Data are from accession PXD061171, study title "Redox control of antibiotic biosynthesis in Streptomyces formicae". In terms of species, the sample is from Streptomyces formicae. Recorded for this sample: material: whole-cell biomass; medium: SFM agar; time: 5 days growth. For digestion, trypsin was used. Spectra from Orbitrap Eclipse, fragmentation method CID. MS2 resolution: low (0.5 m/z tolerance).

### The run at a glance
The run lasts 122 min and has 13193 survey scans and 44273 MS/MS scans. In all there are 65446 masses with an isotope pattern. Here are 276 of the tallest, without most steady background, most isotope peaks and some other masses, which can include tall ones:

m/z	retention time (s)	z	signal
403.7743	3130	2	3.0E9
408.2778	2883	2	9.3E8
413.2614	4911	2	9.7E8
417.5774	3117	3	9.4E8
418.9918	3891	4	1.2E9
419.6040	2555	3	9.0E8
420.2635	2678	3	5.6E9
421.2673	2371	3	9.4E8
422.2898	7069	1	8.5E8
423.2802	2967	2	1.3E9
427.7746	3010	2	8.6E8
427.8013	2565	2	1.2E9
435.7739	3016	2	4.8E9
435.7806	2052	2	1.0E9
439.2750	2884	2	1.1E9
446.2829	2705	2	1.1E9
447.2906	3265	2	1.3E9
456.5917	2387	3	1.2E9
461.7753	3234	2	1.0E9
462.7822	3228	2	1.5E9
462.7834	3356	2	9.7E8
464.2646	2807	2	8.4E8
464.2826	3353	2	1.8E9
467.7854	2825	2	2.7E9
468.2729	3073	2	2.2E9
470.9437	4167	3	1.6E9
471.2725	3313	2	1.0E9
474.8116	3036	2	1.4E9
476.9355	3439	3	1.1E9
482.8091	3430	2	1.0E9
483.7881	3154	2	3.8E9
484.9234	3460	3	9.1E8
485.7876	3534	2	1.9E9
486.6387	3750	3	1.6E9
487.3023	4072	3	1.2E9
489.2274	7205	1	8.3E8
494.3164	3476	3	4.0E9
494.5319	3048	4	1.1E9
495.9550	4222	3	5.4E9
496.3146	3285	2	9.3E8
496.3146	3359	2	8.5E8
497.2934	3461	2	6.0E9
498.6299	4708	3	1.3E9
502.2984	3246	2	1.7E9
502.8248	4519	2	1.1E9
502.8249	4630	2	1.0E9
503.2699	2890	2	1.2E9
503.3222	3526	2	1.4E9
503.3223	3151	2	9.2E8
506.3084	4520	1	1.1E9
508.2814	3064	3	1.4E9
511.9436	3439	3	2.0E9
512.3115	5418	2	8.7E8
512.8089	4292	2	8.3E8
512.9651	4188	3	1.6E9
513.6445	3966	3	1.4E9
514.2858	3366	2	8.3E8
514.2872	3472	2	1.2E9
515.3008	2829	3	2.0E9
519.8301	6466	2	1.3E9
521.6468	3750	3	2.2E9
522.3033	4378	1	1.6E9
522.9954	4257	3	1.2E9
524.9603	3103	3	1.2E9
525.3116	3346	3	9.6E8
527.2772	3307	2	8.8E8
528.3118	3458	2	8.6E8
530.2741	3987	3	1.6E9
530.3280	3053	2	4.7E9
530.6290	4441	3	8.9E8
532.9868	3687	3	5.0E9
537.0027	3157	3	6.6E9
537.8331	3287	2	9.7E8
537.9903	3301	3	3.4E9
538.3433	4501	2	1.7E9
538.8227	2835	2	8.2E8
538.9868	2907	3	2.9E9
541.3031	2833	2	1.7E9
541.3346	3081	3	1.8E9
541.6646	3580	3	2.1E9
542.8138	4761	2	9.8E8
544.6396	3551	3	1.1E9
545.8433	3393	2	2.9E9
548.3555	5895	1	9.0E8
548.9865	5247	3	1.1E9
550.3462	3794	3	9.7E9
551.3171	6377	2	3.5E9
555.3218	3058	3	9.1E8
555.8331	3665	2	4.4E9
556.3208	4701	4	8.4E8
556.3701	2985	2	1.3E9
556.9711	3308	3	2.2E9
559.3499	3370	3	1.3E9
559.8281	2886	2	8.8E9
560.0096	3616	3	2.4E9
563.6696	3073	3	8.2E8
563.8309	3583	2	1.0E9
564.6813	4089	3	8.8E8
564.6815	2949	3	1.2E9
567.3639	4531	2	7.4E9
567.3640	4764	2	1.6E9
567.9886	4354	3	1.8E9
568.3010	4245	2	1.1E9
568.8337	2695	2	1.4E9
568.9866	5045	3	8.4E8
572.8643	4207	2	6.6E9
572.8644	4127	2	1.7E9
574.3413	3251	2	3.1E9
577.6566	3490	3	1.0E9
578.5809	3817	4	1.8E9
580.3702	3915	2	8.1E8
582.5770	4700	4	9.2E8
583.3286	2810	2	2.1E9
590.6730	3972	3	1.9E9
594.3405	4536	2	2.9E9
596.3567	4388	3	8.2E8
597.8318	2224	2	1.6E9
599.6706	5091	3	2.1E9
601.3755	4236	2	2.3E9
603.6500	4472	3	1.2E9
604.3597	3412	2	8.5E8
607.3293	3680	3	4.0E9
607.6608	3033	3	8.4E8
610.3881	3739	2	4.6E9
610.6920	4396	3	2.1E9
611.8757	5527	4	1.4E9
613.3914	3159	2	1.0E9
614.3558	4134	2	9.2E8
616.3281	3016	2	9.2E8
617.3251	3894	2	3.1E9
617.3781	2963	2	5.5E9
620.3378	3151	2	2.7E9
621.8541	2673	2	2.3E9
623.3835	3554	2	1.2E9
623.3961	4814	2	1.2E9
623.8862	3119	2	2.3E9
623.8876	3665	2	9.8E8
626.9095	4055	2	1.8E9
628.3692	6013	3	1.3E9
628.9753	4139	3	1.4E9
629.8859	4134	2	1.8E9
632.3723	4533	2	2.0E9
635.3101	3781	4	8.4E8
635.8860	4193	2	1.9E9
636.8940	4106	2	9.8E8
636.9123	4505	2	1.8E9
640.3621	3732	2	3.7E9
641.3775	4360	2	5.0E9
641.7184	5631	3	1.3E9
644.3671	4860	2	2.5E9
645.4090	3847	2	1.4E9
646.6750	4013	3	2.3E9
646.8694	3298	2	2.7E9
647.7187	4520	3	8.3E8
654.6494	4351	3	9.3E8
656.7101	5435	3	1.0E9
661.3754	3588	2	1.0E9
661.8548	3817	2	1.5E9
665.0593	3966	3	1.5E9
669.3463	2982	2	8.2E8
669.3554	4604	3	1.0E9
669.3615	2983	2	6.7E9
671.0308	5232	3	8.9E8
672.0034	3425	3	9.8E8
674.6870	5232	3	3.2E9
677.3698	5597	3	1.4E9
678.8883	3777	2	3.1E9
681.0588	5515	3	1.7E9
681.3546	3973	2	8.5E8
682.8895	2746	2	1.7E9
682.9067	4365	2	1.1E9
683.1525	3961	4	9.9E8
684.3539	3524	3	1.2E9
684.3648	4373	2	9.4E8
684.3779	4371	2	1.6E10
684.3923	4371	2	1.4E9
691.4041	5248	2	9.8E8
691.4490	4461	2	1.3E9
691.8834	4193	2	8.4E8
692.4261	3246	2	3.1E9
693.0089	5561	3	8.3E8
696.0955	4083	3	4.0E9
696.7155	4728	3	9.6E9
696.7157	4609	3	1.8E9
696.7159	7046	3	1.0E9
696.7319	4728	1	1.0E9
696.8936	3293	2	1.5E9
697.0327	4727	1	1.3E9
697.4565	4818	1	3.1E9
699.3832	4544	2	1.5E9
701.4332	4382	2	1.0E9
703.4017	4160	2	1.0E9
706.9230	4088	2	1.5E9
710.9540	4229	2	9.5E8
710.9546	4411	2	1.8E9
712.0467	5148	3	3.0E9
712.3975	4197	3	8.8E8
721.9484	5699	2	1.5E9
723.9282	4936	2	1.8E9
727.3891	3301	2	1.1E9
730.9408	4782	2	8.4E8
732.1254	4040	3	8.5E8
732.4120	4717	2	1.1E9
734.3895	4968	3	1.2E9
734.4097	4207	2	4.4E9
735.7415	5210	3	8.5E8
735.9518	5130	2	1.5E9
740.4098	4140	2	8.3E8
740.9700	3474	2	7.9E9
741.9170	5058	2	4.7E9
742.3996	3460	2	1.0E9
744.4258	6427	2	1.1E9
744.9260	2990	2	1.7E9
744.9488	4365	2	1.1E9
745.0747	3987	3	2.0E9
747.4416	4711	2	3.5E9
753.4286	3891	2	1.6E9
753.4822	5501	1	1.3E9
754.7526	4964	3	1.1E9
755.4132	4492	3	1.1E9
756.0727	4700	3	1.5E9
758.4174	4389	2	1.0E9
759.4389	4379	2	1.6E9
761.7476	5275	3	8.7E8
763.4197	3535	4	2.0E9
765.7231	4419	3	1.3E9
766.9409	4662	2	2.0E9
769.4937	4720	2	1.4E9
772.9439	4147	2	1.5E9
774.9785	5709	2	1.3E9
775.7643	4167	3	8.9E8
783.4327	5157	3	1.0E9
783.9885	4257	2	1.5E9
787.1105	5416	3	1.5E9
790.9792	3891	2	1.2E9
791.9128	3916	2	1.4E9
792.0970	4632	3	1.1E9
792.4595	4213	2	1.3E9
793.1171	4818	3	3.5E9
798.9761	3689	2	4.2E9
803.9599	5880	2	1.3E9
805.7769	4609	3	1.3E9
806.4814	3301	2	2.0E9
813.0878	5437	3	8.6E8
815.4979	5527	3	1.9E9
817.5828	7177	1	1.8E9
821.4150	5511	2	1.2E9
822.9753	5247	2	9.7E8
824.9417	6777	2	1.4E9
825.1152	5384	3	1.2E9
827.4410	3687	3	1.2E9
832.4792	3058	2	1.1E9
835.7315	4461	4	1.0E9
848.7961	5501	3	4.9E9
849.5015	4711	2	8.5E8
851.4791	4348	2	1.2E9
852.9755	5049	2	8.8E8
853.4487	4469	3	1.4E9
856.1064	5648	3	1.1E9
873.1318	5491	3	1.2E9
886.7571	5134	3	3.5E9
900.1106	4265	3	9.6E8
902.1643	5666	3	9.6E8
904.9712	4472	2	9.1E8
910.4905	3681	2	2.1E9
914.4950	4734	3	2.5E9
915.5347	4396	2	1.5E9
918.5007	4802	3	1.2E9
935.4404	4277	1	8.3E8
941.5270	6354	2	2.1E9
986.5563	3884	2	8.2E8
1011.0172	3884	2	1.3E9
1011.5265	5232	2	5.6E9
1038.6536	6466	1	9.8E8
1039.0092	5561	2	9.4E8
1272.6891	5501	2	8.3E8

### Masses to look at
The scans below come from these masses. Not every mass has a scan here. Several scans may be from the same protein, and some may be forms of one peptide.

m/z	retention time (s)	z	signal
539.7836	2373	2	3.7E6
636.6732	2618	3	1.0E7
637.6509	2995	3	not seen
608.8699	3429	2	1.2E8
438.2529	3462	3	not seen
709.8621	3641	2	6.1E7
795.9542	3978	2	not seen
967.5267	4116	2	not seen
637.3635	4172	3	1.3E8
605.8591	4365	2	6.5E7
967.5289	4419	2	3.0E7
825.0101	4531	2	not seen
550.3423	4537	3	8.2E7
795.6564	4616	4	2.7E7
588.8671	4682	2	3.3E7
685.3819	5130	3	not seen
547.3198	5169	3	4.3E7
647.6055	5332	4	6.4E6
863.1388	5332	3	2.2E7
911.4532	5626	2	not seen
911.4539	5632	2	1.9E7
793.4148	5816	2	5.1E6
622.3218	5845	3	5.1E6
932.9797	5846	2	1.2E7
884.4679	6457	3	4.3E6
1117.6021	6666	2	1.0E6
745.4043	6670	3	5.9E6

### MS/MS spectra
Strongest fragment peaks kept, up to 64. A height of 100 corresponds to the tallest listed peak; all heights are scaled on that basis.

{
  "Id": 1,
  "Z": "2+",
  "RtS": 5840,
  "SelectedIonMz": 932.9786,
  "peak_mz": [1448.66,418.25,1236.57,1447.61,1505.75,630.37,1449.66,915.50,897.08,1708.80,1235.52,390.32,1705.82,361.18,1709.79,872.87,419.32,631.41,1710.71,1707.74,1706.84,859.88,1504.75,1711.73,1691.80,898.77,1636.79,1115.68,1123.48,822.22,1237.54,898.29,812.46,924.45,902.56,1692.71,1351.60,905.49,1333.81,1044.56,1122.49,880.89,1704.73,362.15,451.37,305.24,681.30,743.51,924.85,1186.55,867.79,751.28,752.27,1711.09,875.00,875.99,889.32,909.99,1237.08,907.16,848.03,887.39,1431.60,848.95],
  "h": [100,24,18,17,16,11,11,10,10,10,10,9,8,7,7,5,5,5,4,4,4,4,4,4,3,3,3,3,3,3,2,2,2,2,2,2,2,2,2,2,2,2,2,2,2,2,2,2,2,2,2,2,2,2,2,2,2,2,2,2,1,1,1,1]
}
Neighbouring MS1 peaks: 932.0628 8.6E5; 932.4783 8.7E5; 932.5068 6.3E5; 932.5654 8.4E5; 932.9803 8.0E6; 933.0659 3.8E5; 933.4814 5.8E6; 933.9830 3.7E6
Suggested sequence: [+304.2071]-IPDLWNAAFGDGER
Match confidence: 90%
Annotation: 418.25 [b1], 1447.61 [y13], 630.37 [b3], 1235.52 [y11], 390.32 [a1], 361.18 [y3], 419.32 [b1 M+1], 631.41 [b3 M+1], 1504.75 [b11], 822.22 [y8], 1122.49 [y10], 362.15 [y3 M+1]

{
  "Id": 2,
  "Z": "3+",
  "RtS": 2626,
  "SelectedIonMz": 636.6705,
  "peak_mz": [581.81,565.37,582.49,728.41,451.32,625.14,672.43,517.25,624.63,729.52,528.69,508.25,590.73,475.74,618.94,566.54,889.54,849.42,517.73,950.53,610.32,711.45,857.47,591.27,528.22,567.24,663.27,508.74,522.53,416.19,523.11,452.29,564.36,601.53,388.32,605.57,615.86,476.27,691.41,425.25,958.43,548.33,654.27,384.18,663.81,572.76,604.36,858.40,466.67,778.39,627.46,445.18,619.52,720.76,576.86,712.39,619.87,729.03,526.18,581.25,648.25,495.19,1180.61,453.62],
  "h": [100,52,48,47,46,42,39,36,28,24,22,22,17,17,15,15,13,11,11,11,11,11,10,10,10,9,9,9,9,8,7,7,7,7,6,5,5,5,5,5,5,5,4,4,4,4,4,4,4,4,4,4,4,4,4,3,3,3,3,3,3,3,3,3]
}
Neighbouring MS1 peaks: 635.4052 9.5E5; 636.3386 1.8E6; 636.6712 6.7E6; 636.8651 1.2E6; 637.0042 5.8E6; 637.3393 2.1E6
Suggested sequence: [+304.2071]-GGNASSATTEYNK[+304.2071]
Match confidence: 99%
Annotation: 581.81 [b10-H2O²⁺], 565.37 [y2], 728.41 [y3], 451.32 [y1], 672.43 [b11²⁺], 517.25 [b9-H2O²⁺], 590.73 [b10²⁺], 475.74 [b8²⁺], 566.54 [y2 M+1], 849.42 [b7], 950.53 [b8], 711.45 [y3-NH3], 857.47 [y4], 663.27 [b11-H2O²⁺], 416.19 [b7-H2O²⁺], 452.29 [y1 M+1], 691.41 [b5], 425.25 [b7²⁺], 958.43 [y5], 548.33 [y2-NH3], 604.36 [b4], 858.40 [y4 M+1], 778.39 [b6], 712.39 [y3-NH3 M+1], 1180.61 [b10]

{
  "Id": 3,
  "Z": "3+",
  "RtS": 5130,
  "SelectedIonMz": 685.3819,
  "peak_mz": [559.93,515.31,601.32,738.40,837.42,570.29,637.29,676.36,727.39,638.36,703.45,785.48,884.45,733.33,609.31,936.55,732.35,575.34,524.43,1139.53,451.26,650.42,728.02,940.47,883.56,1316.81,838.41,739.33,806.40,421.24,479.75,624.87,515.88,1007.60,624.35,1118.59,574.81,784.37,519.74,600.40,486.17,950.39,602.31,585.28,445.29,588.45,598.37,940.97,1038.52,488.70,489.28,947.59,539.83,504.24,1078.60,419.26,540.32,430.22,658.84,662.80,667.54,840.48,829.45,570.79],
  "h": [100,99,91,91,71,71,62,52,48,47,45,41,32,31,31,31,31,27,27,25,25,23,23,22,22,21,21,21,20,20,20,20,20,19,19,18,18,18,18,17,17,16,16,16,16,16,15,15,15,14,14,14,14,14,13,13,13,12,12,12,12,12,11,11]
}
Suggested sequence: [+304.2071]-ALVDWSAAVVHPSLER
Match confidence: 99%
Annotation: 559.93 [b8²⁺], 601.32 [y5], 738.40 [y6], 837.42 [y7], 676.36 [y12²⁺], 727.39 [b11²⁺], 703.45 [b4], 609.31 [b9²⁺], 936.55 [y8], 940.47 [b15²⁺], 1316.81 [b10], 838.41 [y7 M+1], 739.33 [y6 M+1], 1007.60 [y9], 1118.59 [b8], 600.40 [b9-H2O²⁺], 602.31 [y5 M+1], 588.45 [b3], 489.28 [b2], 539.83 [y10²⁺], 504.24 [y4 or y9²⁺], 1078.60 [y10], 419.26 [y7²⁺], 658.84 [b10²⁺], 667.54 [y12-H2O²⁺]

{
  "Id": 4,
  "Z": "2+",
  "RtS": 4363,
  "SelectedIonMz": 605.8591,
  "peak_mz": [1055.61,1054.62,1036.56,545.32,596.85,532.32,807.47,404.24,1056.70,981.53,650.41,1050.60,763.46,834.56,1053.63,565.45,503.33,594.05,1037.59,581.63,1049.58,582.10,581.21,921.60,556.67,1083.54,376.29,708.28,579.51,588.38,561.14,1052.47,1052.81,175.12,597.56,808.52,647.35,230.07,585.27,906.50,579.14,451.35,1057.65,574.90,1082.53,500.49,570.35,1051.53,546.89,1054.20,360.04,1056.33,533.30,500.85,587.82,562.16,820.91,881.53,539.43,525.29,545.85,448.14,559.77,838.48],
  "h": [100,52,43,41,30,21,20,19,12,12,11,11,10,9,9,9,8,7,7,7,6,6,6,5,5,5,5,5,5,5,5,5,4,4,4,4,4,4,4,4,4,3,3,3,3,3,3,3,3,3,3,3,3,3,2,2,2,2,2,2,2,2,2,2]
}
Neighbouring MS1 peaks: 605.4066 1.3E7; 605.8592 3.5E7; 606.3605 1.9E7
Suggested sequence: [+304.2071]-VVFLASDR
Match confidence: 99%
Annotation: 1036.56 [b7], 596.85 [precursor-H2O²⁺], 807.47 [y7], 404.24 [b1], 650.41 [b3], 763.46 [b4], 834.56 [b5], 503.33 [b2], 1037.59 [b7 M+1], 921.60 [b6], 376.29 [a1], 708.28 [y6], 175.12 [y1], 808.52 [y7 M+1], 360.04 [y3-NH3], 448.14 [y4]

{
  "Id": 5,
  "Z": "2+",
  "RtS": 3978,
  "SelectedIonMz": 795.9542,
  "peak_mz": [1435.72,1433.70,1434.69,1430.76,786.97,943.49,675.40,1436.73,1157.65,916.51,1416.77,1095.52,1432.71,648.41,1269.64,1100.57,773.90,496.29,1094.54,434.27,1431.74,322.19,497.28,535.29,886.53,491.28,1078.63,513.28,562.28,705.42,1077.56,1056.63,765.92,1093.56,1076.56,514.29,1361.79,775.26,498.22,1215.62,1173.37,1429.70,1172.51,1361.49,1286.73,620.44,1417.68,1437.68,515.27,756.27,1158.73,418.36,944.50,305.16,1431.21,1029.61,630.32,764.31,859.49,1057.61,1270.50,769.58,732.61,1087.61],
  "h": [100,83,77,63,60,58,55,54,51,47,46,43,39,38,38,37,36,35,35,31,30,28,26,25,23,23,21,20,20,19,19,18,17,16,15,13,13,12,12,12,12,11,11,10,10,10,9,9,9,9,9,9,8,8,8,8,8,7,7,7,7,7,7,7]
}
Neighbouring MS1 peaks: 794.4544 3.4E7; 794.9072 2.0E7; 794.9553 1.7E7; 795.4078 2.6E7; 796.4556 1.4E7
Suggested sequence: [+304.2071]-ETIGPATLTVER
Match confidence: 99%
Annotation: 786.97 [precursor-H2O²⁺], 943.49 [y9], 1157.65 [y11], 1416.77 [b11], 648.41 [b3], 434.27 [b1], 535.29 [b2], 886.53 [y8], 705.42 [b4], 1056.63 [y10], 620.44 [a3], 1417.68 [b11 M+1], 1158.73 [y11 M+1], 944.50 [y9 M+1], 630.32 [b3-H2O], 1057.61 [y10 M+1], 1087.61 [b8]

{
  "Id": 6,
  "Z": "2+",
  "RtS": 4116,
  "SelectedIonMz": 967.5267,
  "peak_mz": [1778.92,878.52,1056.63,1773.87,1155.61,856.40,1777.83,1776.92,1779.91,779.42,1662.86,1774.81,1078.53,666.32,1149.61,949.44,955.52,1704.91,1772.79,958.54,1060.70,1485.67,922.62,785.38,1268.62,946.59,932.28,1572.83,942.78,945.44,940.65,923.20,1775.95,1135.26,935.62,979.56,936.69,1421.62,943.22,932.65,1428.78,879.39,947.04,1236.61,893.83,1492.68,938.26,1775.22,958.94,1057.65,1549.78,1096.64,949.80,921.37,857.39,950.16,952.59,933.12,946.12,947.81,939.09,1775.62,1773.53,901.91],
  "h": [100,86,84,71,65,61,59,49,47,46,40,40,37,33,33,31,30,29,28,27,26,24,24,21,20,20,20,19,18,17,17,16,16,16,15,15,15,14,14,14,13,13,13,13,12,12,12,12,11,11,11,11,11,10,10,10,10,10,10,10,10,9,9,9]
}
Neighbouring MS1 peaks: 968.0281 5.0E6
Suggested sequence: [+304.2071]-GSGC[+57.0215]IVTVASNAAGIPR
Match confidence: 99%
Annotation: 878.52 [b6], 1056.63 [y11], 1155.61 [y12], 856.40 [y9], 779.42 [b5], 1662.86 [b15], 1078.53 [b8], 666.32 [b4], 1149.61 [b9], 955.52 [y10], 958.54 [precursor-H2O²⁺], 1485.67 [y15], 785.38 [y8], 1268.62 [y13], 1572.83 [y16], 979.56 [b7], 1421.62 [b12], 1428.78 [y14], 879.39 [b6 M+1], 1236.61 [b10], 1492.68 [b13], 1057.65 [y11 M+1], 1549.78 [b14], 857.39 [y9 M+1]

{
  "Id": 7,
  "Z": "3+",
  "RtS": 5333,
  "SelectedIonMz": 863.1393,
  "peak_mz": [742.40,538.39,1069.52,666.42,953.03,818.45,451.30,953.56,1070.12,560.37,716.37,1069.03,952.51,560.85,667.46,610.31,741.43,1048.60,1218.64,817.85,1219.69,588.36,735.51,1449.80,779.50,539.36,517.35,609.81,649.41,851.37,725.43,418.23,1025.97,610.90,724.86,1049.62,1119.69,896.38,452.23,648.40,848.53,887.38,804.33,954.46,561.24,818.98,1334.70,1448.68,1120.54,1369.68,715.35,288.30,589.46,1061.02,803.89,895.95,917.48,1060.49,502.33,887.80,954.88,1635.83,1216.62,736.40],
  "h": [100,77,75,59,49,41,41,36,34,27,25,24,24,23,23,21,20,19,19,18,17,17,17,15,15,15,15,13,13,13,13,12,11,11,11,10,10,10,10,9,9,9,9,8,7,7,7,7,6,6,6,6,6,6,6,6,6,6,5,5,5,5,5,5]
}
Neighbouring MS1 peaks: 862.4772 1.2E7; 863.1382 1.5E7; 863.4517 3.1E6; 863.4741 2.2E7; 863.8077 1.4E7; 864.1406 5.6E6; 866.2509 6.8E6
Suggested sequence: [+304.2071]-IVAFQGQAVDDWSSLQSK[+304.2071]
Match confidence: 99%
Annotation: 538.39 [y2], 1069.52 [b17²⁺], 666.42 [y3], 451.30 [y1], 953.56 [y6], 560.37 [a3], 716.37 [b11-H2O²⁺ or b11-NH3²⁺], 952.51 [b15-H2O²⁺], 610.31 [b9²⁺], 1048.60 [b7], 1218.64 [b9], 817.85 [b12²⁺], 1219.69 [b9 M+1], 588.36 [b3], 735.51 [b4], 779.50 [y4], 539.36 [y2 M+1], 517.35 [b2], 649.41 [y3-NH3], 418.23 [b1], 1025.97 [b16²⁺], 724.86 [b11²⁺], 1049.62 [b7 M+1], 1119.69 [b8], 452.23 [y1 M+1], 648.40 [y3-H2O], 848.53 [y5-H2O], 954.46 [y6 M+1], 1448.68 [b11], 1120.54 [b8 M+1], 1369.68 [y9], 589.46 [b3 M+1], 895.95 [b14-H2O²⁺], 736.40 [b4 M+1]

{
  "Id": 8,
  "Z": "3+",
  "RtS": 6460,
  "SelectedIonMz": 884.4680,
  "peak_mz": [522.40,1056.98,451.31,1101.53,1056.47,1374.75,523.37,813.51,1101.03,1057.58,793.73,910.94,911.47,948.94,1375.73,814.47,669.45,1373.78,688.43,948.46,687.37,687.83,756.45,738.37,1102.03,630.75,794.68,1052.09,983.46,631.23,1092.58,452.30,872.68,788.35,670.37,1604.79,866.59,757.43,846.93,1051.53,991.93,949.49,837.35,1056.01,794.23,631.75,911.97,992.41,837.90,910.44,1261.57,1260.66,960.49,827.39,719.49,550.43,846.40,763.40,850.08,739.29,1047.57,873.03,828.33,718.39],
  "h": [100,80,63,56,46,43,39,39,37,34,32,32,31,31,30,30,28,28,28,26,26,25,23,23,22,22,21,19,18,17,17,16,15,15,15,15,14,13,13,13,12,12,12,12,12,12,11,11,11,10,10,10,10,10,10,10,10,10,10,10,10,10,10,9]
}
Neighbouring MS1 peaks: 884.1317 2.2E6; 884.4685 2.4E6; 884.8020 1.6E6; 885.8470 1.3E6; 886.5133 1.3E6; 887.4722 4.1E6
Suggested sequence: no reliable match

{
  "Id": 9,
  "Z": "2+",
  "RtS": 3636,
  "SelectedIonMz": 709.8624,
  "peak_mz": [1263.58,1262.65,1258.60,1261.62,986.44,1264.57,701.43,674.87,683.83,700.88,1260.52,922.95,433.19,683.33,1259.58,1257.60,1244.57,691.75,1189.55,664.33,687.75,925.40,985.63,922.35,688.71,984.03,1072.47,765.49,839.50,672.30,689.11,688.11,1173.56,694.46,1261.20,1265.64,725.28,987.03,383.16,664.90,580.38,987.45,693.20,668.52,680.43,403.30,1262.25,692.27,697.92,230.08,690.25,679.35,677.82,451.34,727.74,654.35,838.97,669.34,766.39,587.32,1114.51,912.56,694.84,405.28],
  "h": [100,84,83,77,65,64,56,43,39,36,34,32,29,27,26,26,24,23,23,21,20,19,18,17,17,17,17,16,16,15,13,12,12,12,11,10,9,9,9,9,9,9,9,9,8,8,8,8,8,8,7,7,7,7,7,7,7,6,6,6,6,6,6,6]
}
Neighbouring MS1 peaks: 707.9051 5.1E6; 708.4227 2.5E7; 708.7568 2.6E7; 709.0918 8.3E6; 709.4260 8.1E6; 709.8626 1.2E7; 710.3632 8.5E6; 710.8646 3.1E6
Suggested sequence: [+304.2071]-QFNAC[+57.0215]FTAR
Match confidence: 99%
Annotation: 986.44 [y8], 700.88 [precursor-H2O²⁺], 433.19 [b1], 1244.57 [b8], 925.40 [b5], 1072.47 [b6], 765.49 [b4], 839.50 [y7], 1173.56 [b7], 694.46 [b3], 725.28 [y6], 580.38 [b2], 654.35 [y5], 766.39 [b4 M+1], 405.28 [a1]

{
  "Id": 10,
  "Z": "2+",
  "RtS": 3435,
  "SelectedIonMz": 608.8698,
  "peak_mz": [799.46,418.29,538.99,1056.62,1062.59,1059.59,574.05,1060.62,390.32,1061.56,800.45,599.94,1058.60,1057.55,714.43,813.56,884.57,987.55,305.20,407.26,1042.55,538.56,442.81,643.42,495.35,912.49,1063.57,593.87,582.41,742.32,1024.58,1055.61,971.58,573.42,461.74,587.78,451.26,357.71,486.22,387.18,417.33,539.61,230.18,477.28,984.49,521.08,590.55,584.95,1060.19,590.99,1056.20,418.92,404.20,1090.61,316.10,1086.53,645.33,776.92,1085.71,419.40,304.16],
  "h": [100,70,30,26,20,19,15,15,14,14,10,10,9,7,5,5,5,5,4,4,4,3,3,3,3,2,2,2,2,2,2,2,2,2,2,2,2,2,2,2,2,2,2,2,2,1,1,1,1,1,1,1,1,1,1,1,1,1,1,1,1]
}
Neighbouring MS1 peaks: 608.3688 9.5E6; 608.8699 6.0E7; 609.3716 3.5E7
Suggested sequence: [+304.2071]-LPGAAVASAR
Match confidence: 99%
Annotation: 799.46 [y9], 418.29 [b1], 390.32 [a1], 800.45 [y9 M+1], 599.94 [precursor-H2O²⁺], 714.43 [b5], 813.56 [b6], 884.57 [b7], 1042.55 [b9], 643.42 [b4], 1024.58 [b9-H2O], 971.58 [b8]

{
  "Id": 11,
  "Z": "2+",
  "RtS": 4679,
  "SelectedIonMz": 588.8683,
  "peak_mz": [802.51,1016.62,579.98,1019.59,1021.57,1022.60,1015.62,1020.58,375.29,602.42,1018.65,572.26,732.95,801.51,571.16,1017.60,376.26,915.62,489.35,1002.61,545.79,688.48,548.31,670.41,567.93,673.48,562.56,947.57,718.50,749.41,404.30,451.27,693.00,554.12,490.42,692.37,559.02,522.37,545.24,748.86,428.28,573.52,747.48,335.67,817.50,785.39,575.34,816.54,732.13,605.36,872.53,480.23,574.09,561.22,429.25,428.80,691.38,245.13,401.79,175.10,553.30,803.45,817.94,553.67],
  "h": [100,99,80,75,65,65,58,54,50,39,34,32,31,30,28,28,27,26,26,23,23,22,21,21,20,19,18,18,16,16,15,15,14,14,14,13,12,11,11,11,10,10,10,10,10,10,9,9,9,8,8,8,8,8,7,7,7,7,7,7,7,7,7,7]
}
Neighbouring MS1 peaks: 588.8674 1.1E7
Suggested sequence: [+304.2071]-AILAELSR
Match confidence: 99%
Annotation: 802.51 [b5], 579.98 [precursor-H2O²⁺], 375.29 [y3], 602.42 [b3], 801.51 [y7], 376.26 [b1], 915.62 [b6], 489.35 [b2], 1002.61 [b7], 688.48 [y6], 670.41 [y6-H2O], 673.48 [b4], 575.34 [y5], 245.13 [y2-NH3], 175.10 [y1], 803.45 [b5 M+1]

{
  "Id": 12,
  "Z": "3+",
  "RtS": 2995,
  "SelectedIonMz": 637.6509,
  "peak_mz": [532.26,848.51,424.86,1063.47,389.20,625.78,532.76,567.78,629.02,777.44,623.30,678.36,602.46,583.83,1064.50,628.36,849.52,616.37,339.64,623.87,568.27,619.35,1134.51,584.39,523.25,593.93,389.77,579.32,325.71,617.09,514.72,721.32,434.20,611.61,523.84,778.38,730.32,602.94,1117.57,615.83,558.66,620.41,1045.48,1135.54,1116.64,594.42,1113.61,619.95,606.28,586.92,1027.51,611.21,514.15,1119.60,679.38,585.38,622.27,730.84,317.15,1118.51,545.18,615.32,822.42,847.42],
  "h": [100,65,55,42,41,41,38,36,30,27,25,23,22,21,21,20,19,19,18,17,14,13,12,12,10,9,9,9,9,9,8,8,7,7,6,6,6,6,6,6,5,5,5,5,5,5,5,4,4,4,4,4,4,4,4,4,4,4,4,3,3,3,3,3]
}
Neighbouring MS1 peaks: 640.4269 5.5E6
Suggested sequence: [+304.2071]-C[+57.0215]NVVAPGSTDTAMQR
Match confidence: 99%
Annotation: 532.26 [y10²⁺], 848.51 [b5], 424.86 [b5²⁺], 1063.47 [y10], 389.20 [b4²⁺], 567.78 [y11²⁺], 777.44 [b4], 678.36 [b3], 1064.50 [y10 M+1], 849.52 [b5 M+1], 339.64 [b3²⁺], 1134.51 [y11], 523.25 [y10-H2O²⁺], 579.32 [b2], 721.32 [y6], 434.20 [y3], 778.38 [b4 M+1], 730.32 [b12-H2O²⁺], 1045.48 [y10-H2O], 1135.54 [y11 M+1], 606.28 [y5], 586.92 [b9-H2O²⁺], 679.38 [b3 M+1], 822.42 [y7]

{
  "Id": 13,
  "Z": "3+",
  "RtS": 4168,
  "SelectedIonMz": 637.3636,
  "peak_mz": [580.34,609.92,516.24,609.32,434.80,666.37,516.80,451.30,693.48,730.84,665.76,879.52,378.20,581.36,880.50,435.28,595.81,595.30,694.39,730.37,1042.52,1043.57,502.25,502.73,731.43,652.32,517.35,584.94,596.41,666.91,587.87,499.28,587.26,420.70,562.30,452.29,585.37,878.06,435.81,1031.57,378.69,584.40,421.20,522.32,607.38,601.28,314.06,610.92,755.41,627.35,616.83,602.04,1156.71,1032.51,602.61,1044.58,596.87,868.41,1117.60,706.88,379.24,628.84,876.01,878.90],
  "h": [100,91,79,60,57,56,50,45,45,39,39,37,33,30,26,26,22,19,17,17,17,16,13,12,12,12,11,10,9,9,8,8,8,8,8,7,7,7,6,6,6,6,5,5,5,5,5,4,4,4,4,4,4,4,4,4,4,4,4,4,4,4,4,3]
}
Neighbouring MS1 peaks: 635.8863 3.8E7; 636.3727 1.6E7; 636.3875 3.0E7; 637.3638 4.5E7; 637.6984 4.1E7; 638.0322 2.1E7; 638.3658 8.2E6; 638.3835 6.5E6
Suggested sequence: [+304.2071]-GHQQLYWIEK[+304.2071]
Match confidence: 99%
Annotation: 580.34 [y2], 516.24 [b6²⁺], 609.32 [b7²⁺ or b3-H2O], 434.80 [b5²⁺], 451.30 [y1], 693.48 [y3], 730.84 [b9²⁺], 665.76 [b8²⁺], 879.52 [y4], 378.20 [b4²⁺], 581.36 [y2 M+1], 880.50 [y4 M+1], 694.39 [y3 M+1], 1042.52 [y5], 499.28 [b2], 562.30 [y2-H2O], 452.29 [y1 M+1], 1031.57 [b6], 755.41 [b4], 627.35 [b3], 1032.51 [b6 M+1], 868.41 [b5]

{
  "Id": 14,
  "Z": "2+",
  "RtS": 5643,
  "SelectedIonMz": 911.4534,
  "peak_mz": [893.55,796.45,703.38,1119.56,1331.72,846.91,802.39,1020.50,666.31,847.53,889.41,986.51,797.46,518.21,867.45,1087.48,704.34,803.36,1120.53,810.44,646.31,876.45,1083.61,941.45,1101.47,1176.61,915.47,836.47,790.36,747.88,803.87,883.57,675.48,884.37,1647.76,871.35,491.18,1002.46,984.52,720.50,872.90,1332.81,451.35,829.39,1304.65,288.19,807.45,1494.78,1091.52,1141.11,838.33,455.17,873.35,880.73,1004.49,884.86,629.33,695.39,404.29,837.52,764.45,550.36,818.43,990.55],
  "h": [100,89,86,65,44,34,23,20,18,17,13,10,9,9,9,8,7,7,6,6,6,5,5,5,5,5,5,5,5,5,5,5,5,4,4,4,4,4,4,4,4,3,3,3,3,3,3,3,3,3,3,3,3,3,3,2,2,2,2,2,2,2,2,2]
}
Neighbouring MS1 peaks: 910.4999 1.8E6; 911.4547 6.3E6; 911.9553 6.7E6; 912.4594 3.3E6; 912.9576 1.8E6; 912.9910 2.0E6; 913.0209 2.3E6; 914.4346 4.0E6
Suggested sequence: [+42.0106]-STPYPFTALVGQDDLR
Match confidence: 99%
Annotation: 796.45 [y14²⁺], 703.38 [y6], 1119.56 [b10], 1331.72 [y12], 846.91 [y15²⁺], 802.39 [y7], 1020.50 [b9], 666.31 [y12²⁺], 889.41 [b8-H2O], 986.51 [y9], 518.21 [y4], 1087.48 [y10], 704.34 [y6 M+1], 803.36 [y7 M+1], 1120.53 [b10 M+1], 646.31 [y5], 1101.47 [b10-H2O], 1176.61 [b11], 915.47 [y8], 836.47 [b7], 747.88 [y13²⁺], 1647.76 [b15], 491.18 [b4], 1002.46 [b9-H2O], 1332.81 [y12 M+1], 1304.65 [b12], 288.19 [y2], 1494.78 [y13], 1091.52 [a10], 629.33 [y5-NH3], 837.52 [b7 M+1], 818.43 [b7-H2O]

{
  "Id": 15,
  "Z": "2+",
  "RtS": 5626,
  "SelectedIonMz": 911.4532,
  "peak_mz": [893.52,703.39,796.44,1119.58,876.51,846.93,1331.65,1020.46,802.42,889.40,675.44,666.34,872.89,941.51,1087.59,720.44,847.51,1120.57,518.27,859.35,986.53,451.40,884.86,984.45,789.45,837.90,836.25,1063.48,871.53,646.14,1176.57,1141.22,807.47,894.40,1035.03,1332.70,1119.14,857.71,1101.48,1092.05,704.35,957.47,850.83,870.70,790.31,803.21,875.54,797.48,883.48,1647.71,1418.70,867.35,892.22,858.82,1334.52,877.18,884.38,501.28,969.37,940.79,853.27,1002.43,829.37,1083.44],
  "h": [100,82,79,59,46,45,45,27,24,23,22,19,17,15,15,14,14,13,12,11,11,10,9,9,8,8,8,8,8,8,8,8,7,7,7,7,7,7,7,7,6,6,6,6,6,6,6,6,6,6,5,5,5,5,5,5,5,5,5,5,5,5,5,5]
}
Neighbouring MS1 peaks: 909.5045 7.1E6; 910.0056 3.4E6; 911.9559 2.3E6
The same precursor as scan 14 and at about the same time. Shared peaks include that scan's y6, y7, y9, y10, y12, y12²⁺, y14²⁺ and y15²⁺.
Suggested sequence: [+42.0106]-STPYPFTALVGQDDLR
Match confidence: 99%
Annotation: 703.39 [y6], 796.44 [y14²⁺], 1119.58 [b10], 846.93 [y15²⁺], 1331.65 [y12], 1020.46 [b9], 802.42 [y7], 889.40 [b8-H2O], 666.34 [y12²⁺], 1087.59 [y10], 1120.57 [b10 M+1], 518.27 [y4], 986.53 [y9], 837.90 [y15-H2O²⁺], 836.25 [b7], 1176.57 [b11], 1332.70 [y12 M+1], 1101.48 [b10-H2O], 704.35 [y6 M+1], 1647.71 [b15], 501.28 [y4-NH3], 1002.43 [b9-H2O]

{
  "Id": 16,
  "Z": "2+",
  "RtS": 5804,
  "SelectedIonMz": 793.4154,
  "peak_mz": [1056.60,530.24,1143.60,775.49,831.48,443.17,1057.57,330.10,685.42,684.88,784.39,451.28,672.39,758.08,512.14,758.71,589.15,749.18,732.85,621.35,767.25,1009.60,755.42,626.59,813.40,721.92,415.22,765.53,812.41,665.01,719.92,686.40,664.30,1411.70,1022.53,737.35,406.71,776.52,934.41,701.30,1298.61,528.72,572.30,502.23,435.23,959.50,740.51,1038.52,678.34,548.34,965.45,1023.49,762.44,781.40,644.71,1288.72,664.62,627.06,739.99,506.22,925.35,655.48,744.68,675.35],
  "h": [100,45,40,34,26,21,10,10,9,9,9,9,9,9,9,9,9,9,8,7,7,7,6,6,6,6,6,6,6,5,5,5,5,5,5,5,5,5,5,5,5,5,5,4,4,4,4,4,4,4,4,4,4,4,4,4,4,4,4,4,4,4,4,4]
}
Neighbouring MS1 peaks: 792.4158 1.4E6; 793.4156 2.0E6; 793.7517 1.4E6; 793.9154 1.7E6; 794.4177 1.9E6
Suggested sequence: [+42.0106]-TADLSPQPLDAFLR
Match confidence: 99%
Annotation: 1056.60 [y9], 530.24 [b5], 1143.60 [y10], 831.48 [y7], 443.17 [b4], 1057.57 [y9 M+1], 330.10 [b3], 784.39 [precursor-H2O²⁺], 512.14 [b5-H2O], 621.35 [y5], 755.42 [b7], 813.40 [y7-H2O], 721.92 [y13²⁺], 415.22 [a4], 1411.70 [b13], 737.35 [b7-H2O], 1298.61 [b12], 572.30 [y10²⁺], 502.23 [a5], 435.23 [y3], 959.50 [y8], 1038.52 [y9-H2O], 965.45 [b9], 506.22 [y4]

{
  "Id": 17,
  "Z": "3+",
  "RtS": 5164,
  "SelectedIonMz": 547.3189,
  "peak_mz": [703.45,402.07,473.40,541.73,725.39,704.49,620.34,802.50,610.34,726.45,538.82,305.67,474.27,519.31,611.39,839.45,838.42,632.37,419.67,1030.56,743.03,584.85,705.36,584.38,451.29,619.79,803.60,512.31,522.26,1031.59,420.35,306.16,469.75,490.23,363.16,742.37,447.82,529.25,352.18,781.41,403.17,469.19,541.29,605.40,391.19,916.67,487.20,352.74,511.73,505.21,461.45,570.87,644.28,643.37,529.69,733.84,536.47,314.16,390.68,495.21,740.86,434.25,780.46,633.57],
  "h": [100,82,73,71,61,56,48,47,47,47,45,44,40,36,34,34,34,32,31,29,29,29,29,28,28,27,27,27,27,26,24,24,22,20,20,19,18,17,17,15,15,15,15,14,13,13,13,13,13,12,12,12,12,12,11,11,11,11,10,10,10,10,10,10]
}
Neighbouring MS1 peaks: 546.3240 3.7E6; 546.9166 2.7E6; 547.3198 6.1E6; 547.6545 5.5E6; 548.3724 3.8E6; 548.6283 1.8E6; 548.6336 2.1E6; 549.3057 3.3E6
Suggested sequence: [+304.2071]-DVLAVLDHAGIGR
Match confidence: 99%
Annotation: 703.45 [b4], 473.40 [y5], 725.39 [y7], 704.49 [b4 M+1], 620.34 [b9²⁺], 802.50 [b5], 610.34 [y6], 305.67 [y6²⁺], 519.31 [b2], 838.42 [y8], 632.37 [b3], 419.67 [y8²⁺], 1030.56 [b7], 584.38 [b8²⁺], 803.60 [b5 M+1], 469.75 [y9²⁺], 363.16 [y7²⁺]

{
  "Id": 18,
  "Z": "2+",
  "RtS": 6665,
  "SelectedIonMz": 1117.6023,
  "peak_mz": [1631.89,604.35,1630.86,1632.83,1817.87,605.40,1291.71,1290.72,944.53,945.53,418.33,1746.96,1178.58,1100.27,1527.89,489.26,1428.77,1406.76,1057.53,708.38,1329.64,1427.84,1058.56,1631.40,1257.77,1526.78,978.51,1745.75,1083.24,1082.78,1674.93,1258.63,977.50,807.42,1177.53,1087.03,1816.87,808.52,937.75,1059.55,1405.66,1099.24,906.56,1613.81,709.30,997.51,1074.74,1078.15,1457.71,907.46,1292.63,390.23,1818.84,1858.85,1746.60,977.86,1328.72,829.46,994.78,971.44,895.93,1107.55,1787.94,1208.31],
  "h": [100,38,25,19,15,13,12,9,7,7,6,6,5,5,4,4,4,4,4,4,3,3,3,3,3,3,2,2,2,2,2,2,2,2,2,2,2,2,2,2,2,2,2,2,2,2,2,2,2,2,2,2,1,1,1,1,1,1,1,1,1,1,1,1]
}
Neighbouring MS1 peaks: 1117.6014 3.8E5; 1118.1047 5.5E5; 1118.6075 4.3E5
Compared with scan 4, this peptide measures about 1023.49 Da heavier. The peaks in common include that scan's y6 and y7. Moved by the same mass: that scan's b1 to 1427.84 (b11 here), b2 to 1526.78 (b12 here).
Suggested sequence: [+304.2071]-IADPQDIAEAVVFLASDR
Match confidence: 99%
Annotation: 604.35 [b3], 1630.86 [y15], 605.40 [b3 M+1], 1290.72 [y12], 944.53 [b6], 418.33 [b1], 1057.53 [b7], 708.38 [y6], 1427.84 [b11], 1058.56 [b7 M+1], 1257.77 [b9], 1526.78 [b12], 1745.75 [y16], 1258.63 [b9 M+1], 977.50 [y9], 807.42 [y7], 906.56 [y8], 709.30 [y6 M+1], 1746.60 [y16 M+1], 1328.72 [b10]

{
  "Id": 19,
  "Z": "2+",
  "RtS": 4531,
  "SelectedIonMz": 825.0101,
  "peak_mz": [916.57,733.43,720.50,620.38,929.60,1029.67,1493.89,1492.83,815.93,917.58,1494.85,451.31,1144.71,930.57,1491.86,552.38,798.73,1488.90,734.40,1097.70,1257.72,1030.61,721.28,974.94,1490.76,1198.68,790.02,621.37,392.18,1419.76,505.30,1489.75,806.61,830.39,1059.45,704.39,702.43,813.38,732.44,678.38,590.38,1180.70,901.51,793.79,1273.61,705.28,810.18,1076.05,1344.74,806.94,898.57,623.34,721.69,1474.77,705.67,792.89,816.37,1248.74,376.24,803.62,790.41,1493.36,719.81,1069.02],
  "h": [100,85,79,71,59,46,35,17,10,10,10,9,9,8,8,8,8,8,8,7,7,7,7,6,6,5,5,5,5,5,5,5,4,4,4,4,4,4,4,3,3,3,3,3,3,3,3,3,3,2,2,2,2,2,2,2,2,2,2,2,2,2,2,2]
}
Suggested sequence: [+304.2071]-SLDIPVPATK[+304.2071]
Match confidence: 99%
Annotation: 916.57 [y6], 733.43 [b4], 720.50 [y4], 620.38 [b3], 929.60 [b6], 1029.67 [y7], 815.93 [precursor-H2O²⁺], 917.58 [y6 M+1], 451.31 [y1], 1144.71 [y8], 930.57 [b6 M+1], 552.38 [y2], 734.40 [b4 M+1], 1097.70 [b8], 1257.72 [y9], 1030.61 [y7 M+1], 1198.68 [b9], 621.37 [b3 M+1], 392.18 [b1], 505.30 [b2], 830.39 [b5], 702.43 [y4-H2O], 1180.70 [b9-H2O], 898.57 [y6-H2O], 623.34 [y3]

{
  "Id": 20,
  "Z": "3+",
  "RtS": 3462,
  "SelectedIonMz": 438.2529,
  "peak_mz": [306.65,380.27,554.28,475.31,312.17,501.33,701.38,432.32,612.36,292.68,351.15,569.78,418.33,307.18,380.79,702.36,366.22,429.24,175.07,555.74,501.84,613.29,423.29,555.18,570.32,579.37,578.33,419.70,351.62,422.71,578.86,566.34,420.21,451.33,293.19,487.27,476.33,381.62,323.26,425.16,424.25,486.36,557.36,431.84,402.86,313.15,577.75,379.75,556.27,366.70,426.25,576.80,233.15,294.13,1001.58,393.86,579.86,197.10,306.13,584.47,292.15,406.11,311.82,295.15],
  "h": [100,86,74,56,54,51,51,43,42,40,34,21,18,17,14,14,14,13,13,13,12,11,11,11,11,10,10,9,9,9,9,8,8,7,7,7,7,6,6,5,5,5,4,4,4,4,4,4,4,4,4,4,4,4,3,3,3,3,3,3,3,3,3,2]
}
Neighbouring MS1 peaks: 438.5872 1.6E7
Suggested sequence: [+304.2071]-IGHFLEHR
Match confidence: 99%
Annotation: 306.65 [b3²⁺], 380.27 [b4²⁺], 554.28 [y4], 475.31 [b2], 312.17 [y2], 501.33 [b6²⁺], 701.38 [y5], 432.32 [precursor-H2O³⁺], 612.36 [b3], 351.15 [y5²⁺], 569.78 [b7²⁺], 418.33 [b1], 702.36 [y5 M+1], 175.07 [y1], 613.29 [b3 M+1], 423.29 [y3-H2O], 555.18 [y4 M+1], 419.70 [y6²⁺], 476.33 [b2 M+1], 1001.58 [b6], 584.47 [a3]

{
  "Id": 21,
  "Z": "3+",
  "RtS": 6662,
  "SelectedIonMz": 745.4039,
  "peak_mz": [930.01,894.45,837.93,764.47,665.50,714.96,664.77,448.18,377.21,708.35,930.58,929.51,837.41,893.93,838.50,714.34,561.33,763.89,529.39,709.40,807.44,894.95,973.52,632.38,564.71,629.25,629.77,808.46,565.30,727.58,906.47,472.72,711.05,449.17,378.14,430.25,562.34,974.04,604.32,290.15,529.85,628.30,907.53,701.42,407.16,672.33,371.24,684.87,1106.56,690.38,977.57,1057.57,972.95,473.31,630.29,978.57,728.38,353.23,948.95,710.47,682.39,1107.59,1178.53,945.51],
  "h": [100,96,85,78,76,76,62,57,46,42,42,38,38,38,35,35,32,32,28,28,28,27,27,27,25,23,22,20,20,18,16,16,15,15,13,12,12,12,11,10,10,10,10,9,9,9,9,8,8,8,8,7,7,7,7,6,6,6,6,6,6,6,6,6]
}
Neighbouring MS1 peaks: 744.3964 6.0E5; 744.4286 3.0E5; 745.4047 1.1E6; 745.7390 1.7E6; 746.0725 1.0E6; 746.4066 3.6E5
Same neutral mass as scan 18, at another charge and at about the same time. Shared peaks include that scan's b3, b7, y6, y7, y8 and y9.
Suggested sequence: [+304.2071]-IADPQDIAEAVVFLASDR
Match confidence: 90%
Annotation: 930.01 [b15²⁺], 894.45 [b14²⁺], 837.93 [b13²⁺], 664.77 [b10²⁺], 448.18 [y4], 377.21 [y3], 708.35 [y6], 714.34 [b11²⁺], 561.33 [y5], 763.89 [b12²⁺], 529.39 [b7²⁺], 807.44 [y7], 973.52 [b16²⁺], 629.25 [b9²⁺], 906.47 [y8], 472.72 [b6²⁺], 449.17 [y4 M+1], 378.14 [y3 M+1], 430.25 [y4-H2O], 562.34 [y5 M+1], 604.32 [b3], 290.15 [y2], 907.53 [y8 M+1], 701.42 [b4], 1106.56 [y10], 690.38 [y6-H2O], 977.57 [y9], 1057.57 [b7], 1107.59 [y10 M+1]

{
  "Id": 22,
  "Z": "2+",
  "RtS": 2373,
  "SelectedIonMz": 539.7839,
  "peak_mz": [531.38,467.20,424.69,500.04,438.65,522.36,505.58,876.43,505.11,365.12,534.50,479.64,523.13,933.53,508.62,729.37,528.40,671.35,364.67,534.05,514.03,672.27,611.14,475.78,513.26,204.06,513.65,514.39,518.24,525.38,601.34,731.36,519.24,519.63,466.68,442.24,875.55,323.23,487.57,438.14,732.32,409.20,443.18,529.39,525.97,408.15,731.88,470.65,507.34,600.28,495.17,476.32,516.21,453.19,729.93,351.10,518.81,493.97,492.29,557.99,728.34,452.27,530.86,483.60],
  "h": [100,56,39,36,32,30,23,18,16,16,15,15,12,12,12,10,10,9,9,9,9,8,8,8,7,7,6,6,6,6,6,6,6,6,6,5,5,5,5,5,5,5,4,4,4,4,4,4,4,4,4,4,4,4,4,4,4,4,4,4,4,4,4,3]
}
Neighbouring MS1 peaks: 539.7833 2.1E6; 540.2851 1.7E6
Suggested sequence: [+304.2071]-HASAGFGQ
Match confidence: 99%
Annotation: 467.20 [b7²⁺], 438.65 [b6²⁺], 671.35 [b4], 364.67 [b5²⁺], 513.26 [b2], 204.06 [y2], 442.24 [b1], 875.55 [b6], 408.15 [y4], 600.28 [b3], 495.17 [b2-H2O], 351.10 [y3], 728.34 [b5]

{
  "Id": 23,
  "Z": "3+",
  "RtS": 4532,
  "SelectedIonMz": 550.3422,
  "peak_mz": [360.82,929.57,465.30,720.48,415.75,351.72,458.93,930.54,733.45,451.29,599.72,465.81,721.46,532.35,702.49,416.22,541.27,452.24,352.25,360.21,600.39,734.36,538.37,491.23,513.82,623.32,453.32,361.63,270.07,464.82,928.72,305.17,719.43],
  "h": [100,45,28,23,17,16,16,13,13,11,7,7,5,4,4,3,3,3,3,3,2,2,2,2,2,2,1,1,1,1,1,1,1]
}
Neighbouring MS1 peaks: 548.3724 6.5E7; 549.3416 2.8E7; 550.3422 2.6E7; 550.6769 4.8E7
The same neutral mass as scan 19, at another charge and at about the same time. Recurring here: scan 19's b4, b6, y1 and y4.
Suggested sequence: [+304.2071]-SLDIPVPATK[+304.2071]
Match confidence: 90%
Annotation: 360.82 [y4²⁺], 929.57 [b6], 465.30 [b6²⁺], 720.48 [y4], 415.75 [b5²⁺], 458.93 [y6²⁺], 930.54 [b6 M+1], 733.45 [b4], 451.29 [y1], 599.72 [b9²⁺], 721.46 [y4 M+1], 702.49 [y4-H2O], 452.24 [y1 M+1], 734.36 [b4 M+1]

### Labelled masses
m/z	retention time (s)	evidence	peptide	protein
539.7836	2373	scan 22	[+304.2071]-HASAGFGQ	Neprosin PEP catalytic domain-containing protein (A0A291QLY1)
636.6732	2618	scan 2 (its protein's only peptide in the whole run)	[+304.2071]-GGNASSATTEYNK[+304.2071]	Peptidoglycan bound protein (LPXTG motif) (A0A291QL68) (rests on one peptide)
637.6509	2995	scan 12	[+304.2071]-C[+57.0215]NVVAPGSTDTAMQR	2,3-dihydro-2,3-dihydroxybenzoate dehydrogenase (A0A291QA94)
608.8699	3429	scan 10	[+304.2071]-LPGAAVASAR	Neprosin PEP catalytic domain-containing protein (A0A291QLY1)
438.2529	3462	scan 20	[+304.2071]-IGHFLEHR	NUDIX hydrolase (A0A291QBZ0)
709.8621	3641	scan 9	[+304.2071]-QFNAC[+57.0215]FTAR	NUDIX hydrolase (A0A291QBZ0)
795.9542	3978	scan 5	[+304.2071]-ETIGPATLTVER	Membrane-associated zinc metalloprotease (A0A291QH23)
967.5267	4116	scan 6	[+304.2071]-GSGC[+57.0215]IVTVASNAAGIPR	2,3-dihydro-2,3-dihydroxybenzoate dehydrogenase (A0A291QA94)
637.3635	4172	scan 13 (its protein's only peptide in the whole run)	[+304.2071]-GHQQLYWIEK[+304.2071]	SPOR domain-containing protein (A0A291QFB3) (rests on one peptide)
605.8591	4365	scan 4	[+304.2071]-VVFLASDR	2,3-dihydro-2,3-dihydroxybenzoate dehydrogenase (A0A291QA94)
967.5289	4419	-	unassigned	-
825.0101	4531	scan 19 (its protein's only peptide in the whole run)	[+304.2071]-SLDIPVPATK[+304.2071]	Purple acid phosphatase/fibronectin domain protein (A0A291QME8) (rests on one peptide)
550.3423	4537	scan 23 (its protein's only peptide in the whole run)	[+304.2071]-SLDIPVPATK[+304.2071]	Purple acid phosphatase/fibronectin domain protein (A0A291QME8) (rests on one peptide)
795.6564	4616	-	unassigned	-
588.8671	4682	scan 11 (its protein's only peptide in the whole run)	[+304.2071]-AILAELSR	Transcriptional regulator, MarR family (A0A291QA81) (rests on one peptide)
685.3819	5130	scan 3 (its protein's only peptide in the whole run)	[+304.2071]-ALVDWSAAVVHPSLER	Cell division protein FtsI [Peptidoglycan synthetase] (A0A291QA99) (rests on one peptide)
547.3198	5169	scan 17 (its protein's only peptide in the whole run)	[+304.2071]-DVLAVLDHAGIGR	Beta-ketoadipate enol-lactone hydrolase (A0A291QF68) (rests on one peptide)
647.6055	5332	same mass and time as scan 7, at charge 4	[+304.2071]-IVAFQGQAVDDWSSLQSK[+304.2071]	Membrane-associated zinc metalloprotease (A0A291QH23)
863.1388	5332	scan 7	[+304.2071]-IVAFQGQAVDDWSSLQSK[+304.2071]	Membrane-associated zinc metalloprotease (A0A291QH23)
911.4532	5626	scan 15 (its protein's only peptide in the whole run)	[+42.0106]-STPYPFTALVGQDDLR	Mg-protoporphyrin IX chelatase (A0A291Q5L9) (rests on one peptide)
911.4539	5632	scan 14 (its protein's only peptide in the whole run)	[+42.0106]-STPYPFTALVGQDDLR	Mg-protoporphyrin IX chelatase (A0A291Q5L9) (rests on one peptide)
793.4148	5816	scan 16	[+42.0106]-TADLSPQPLDAFLR	Neprosin PEP catalytic domain-containing protein (A0A291QLY1)
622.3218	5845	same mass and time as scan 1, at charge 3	[+304.2071]-IPDLWNAAFGDGER	Membrane-associated zinc metalloprotease (A0A291QH23)
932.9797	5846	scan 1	[+304.2071]-IPDLWNAAFGDGER	Membrane-associated zinc metalloprotease (A0A291QH23)
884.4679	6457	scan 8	unassigned	-
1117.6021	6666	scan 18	[+304.2071]-IADPQDIAEAVVFLASDR	2,3-dihydro-2,3-dihydroxybenzoate dehydrogenase (A0A291QA94)
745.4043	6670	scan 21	[+304.2071]-IADPQDIAEAVVFLASDR	2,3-dihydro-2,3-dihydroxybenzoate dehydrogenase (A0A291QA94)

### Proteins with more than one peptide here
- Scans 1, 5 and 7: 3 peptides of Membrane-associated zinc metalloprotease (KY5_5840, A0A291QH23). These scans cover residues 197-214, 217-228 and 302-315 of its 433 residues.
- Scans 4, 6, 12, 18 and 21: 4 peptides of 2,3-dihydro-2,3-dihydroxybenzoate dehydrogenase (KY5_3428, A0A291QA94). These scans cover residues 138-154, 185-199 and 228-245 of its 263 residues.
- Scans 9 and 20: 2 peptides of NUDIX hydrolase (KY5_3965c, A0A291QBZ0). These scans cover residues 99-107 and 143-150 of its 156 residues.
- Scans 10, 16 and 22: 3 peptides of Neprosin PEP catalytic domain-containing protein (KY5_7519, A0A291QLY1). These scans cover residues 2-15, 28-37 and 351-358 of its 416 residues.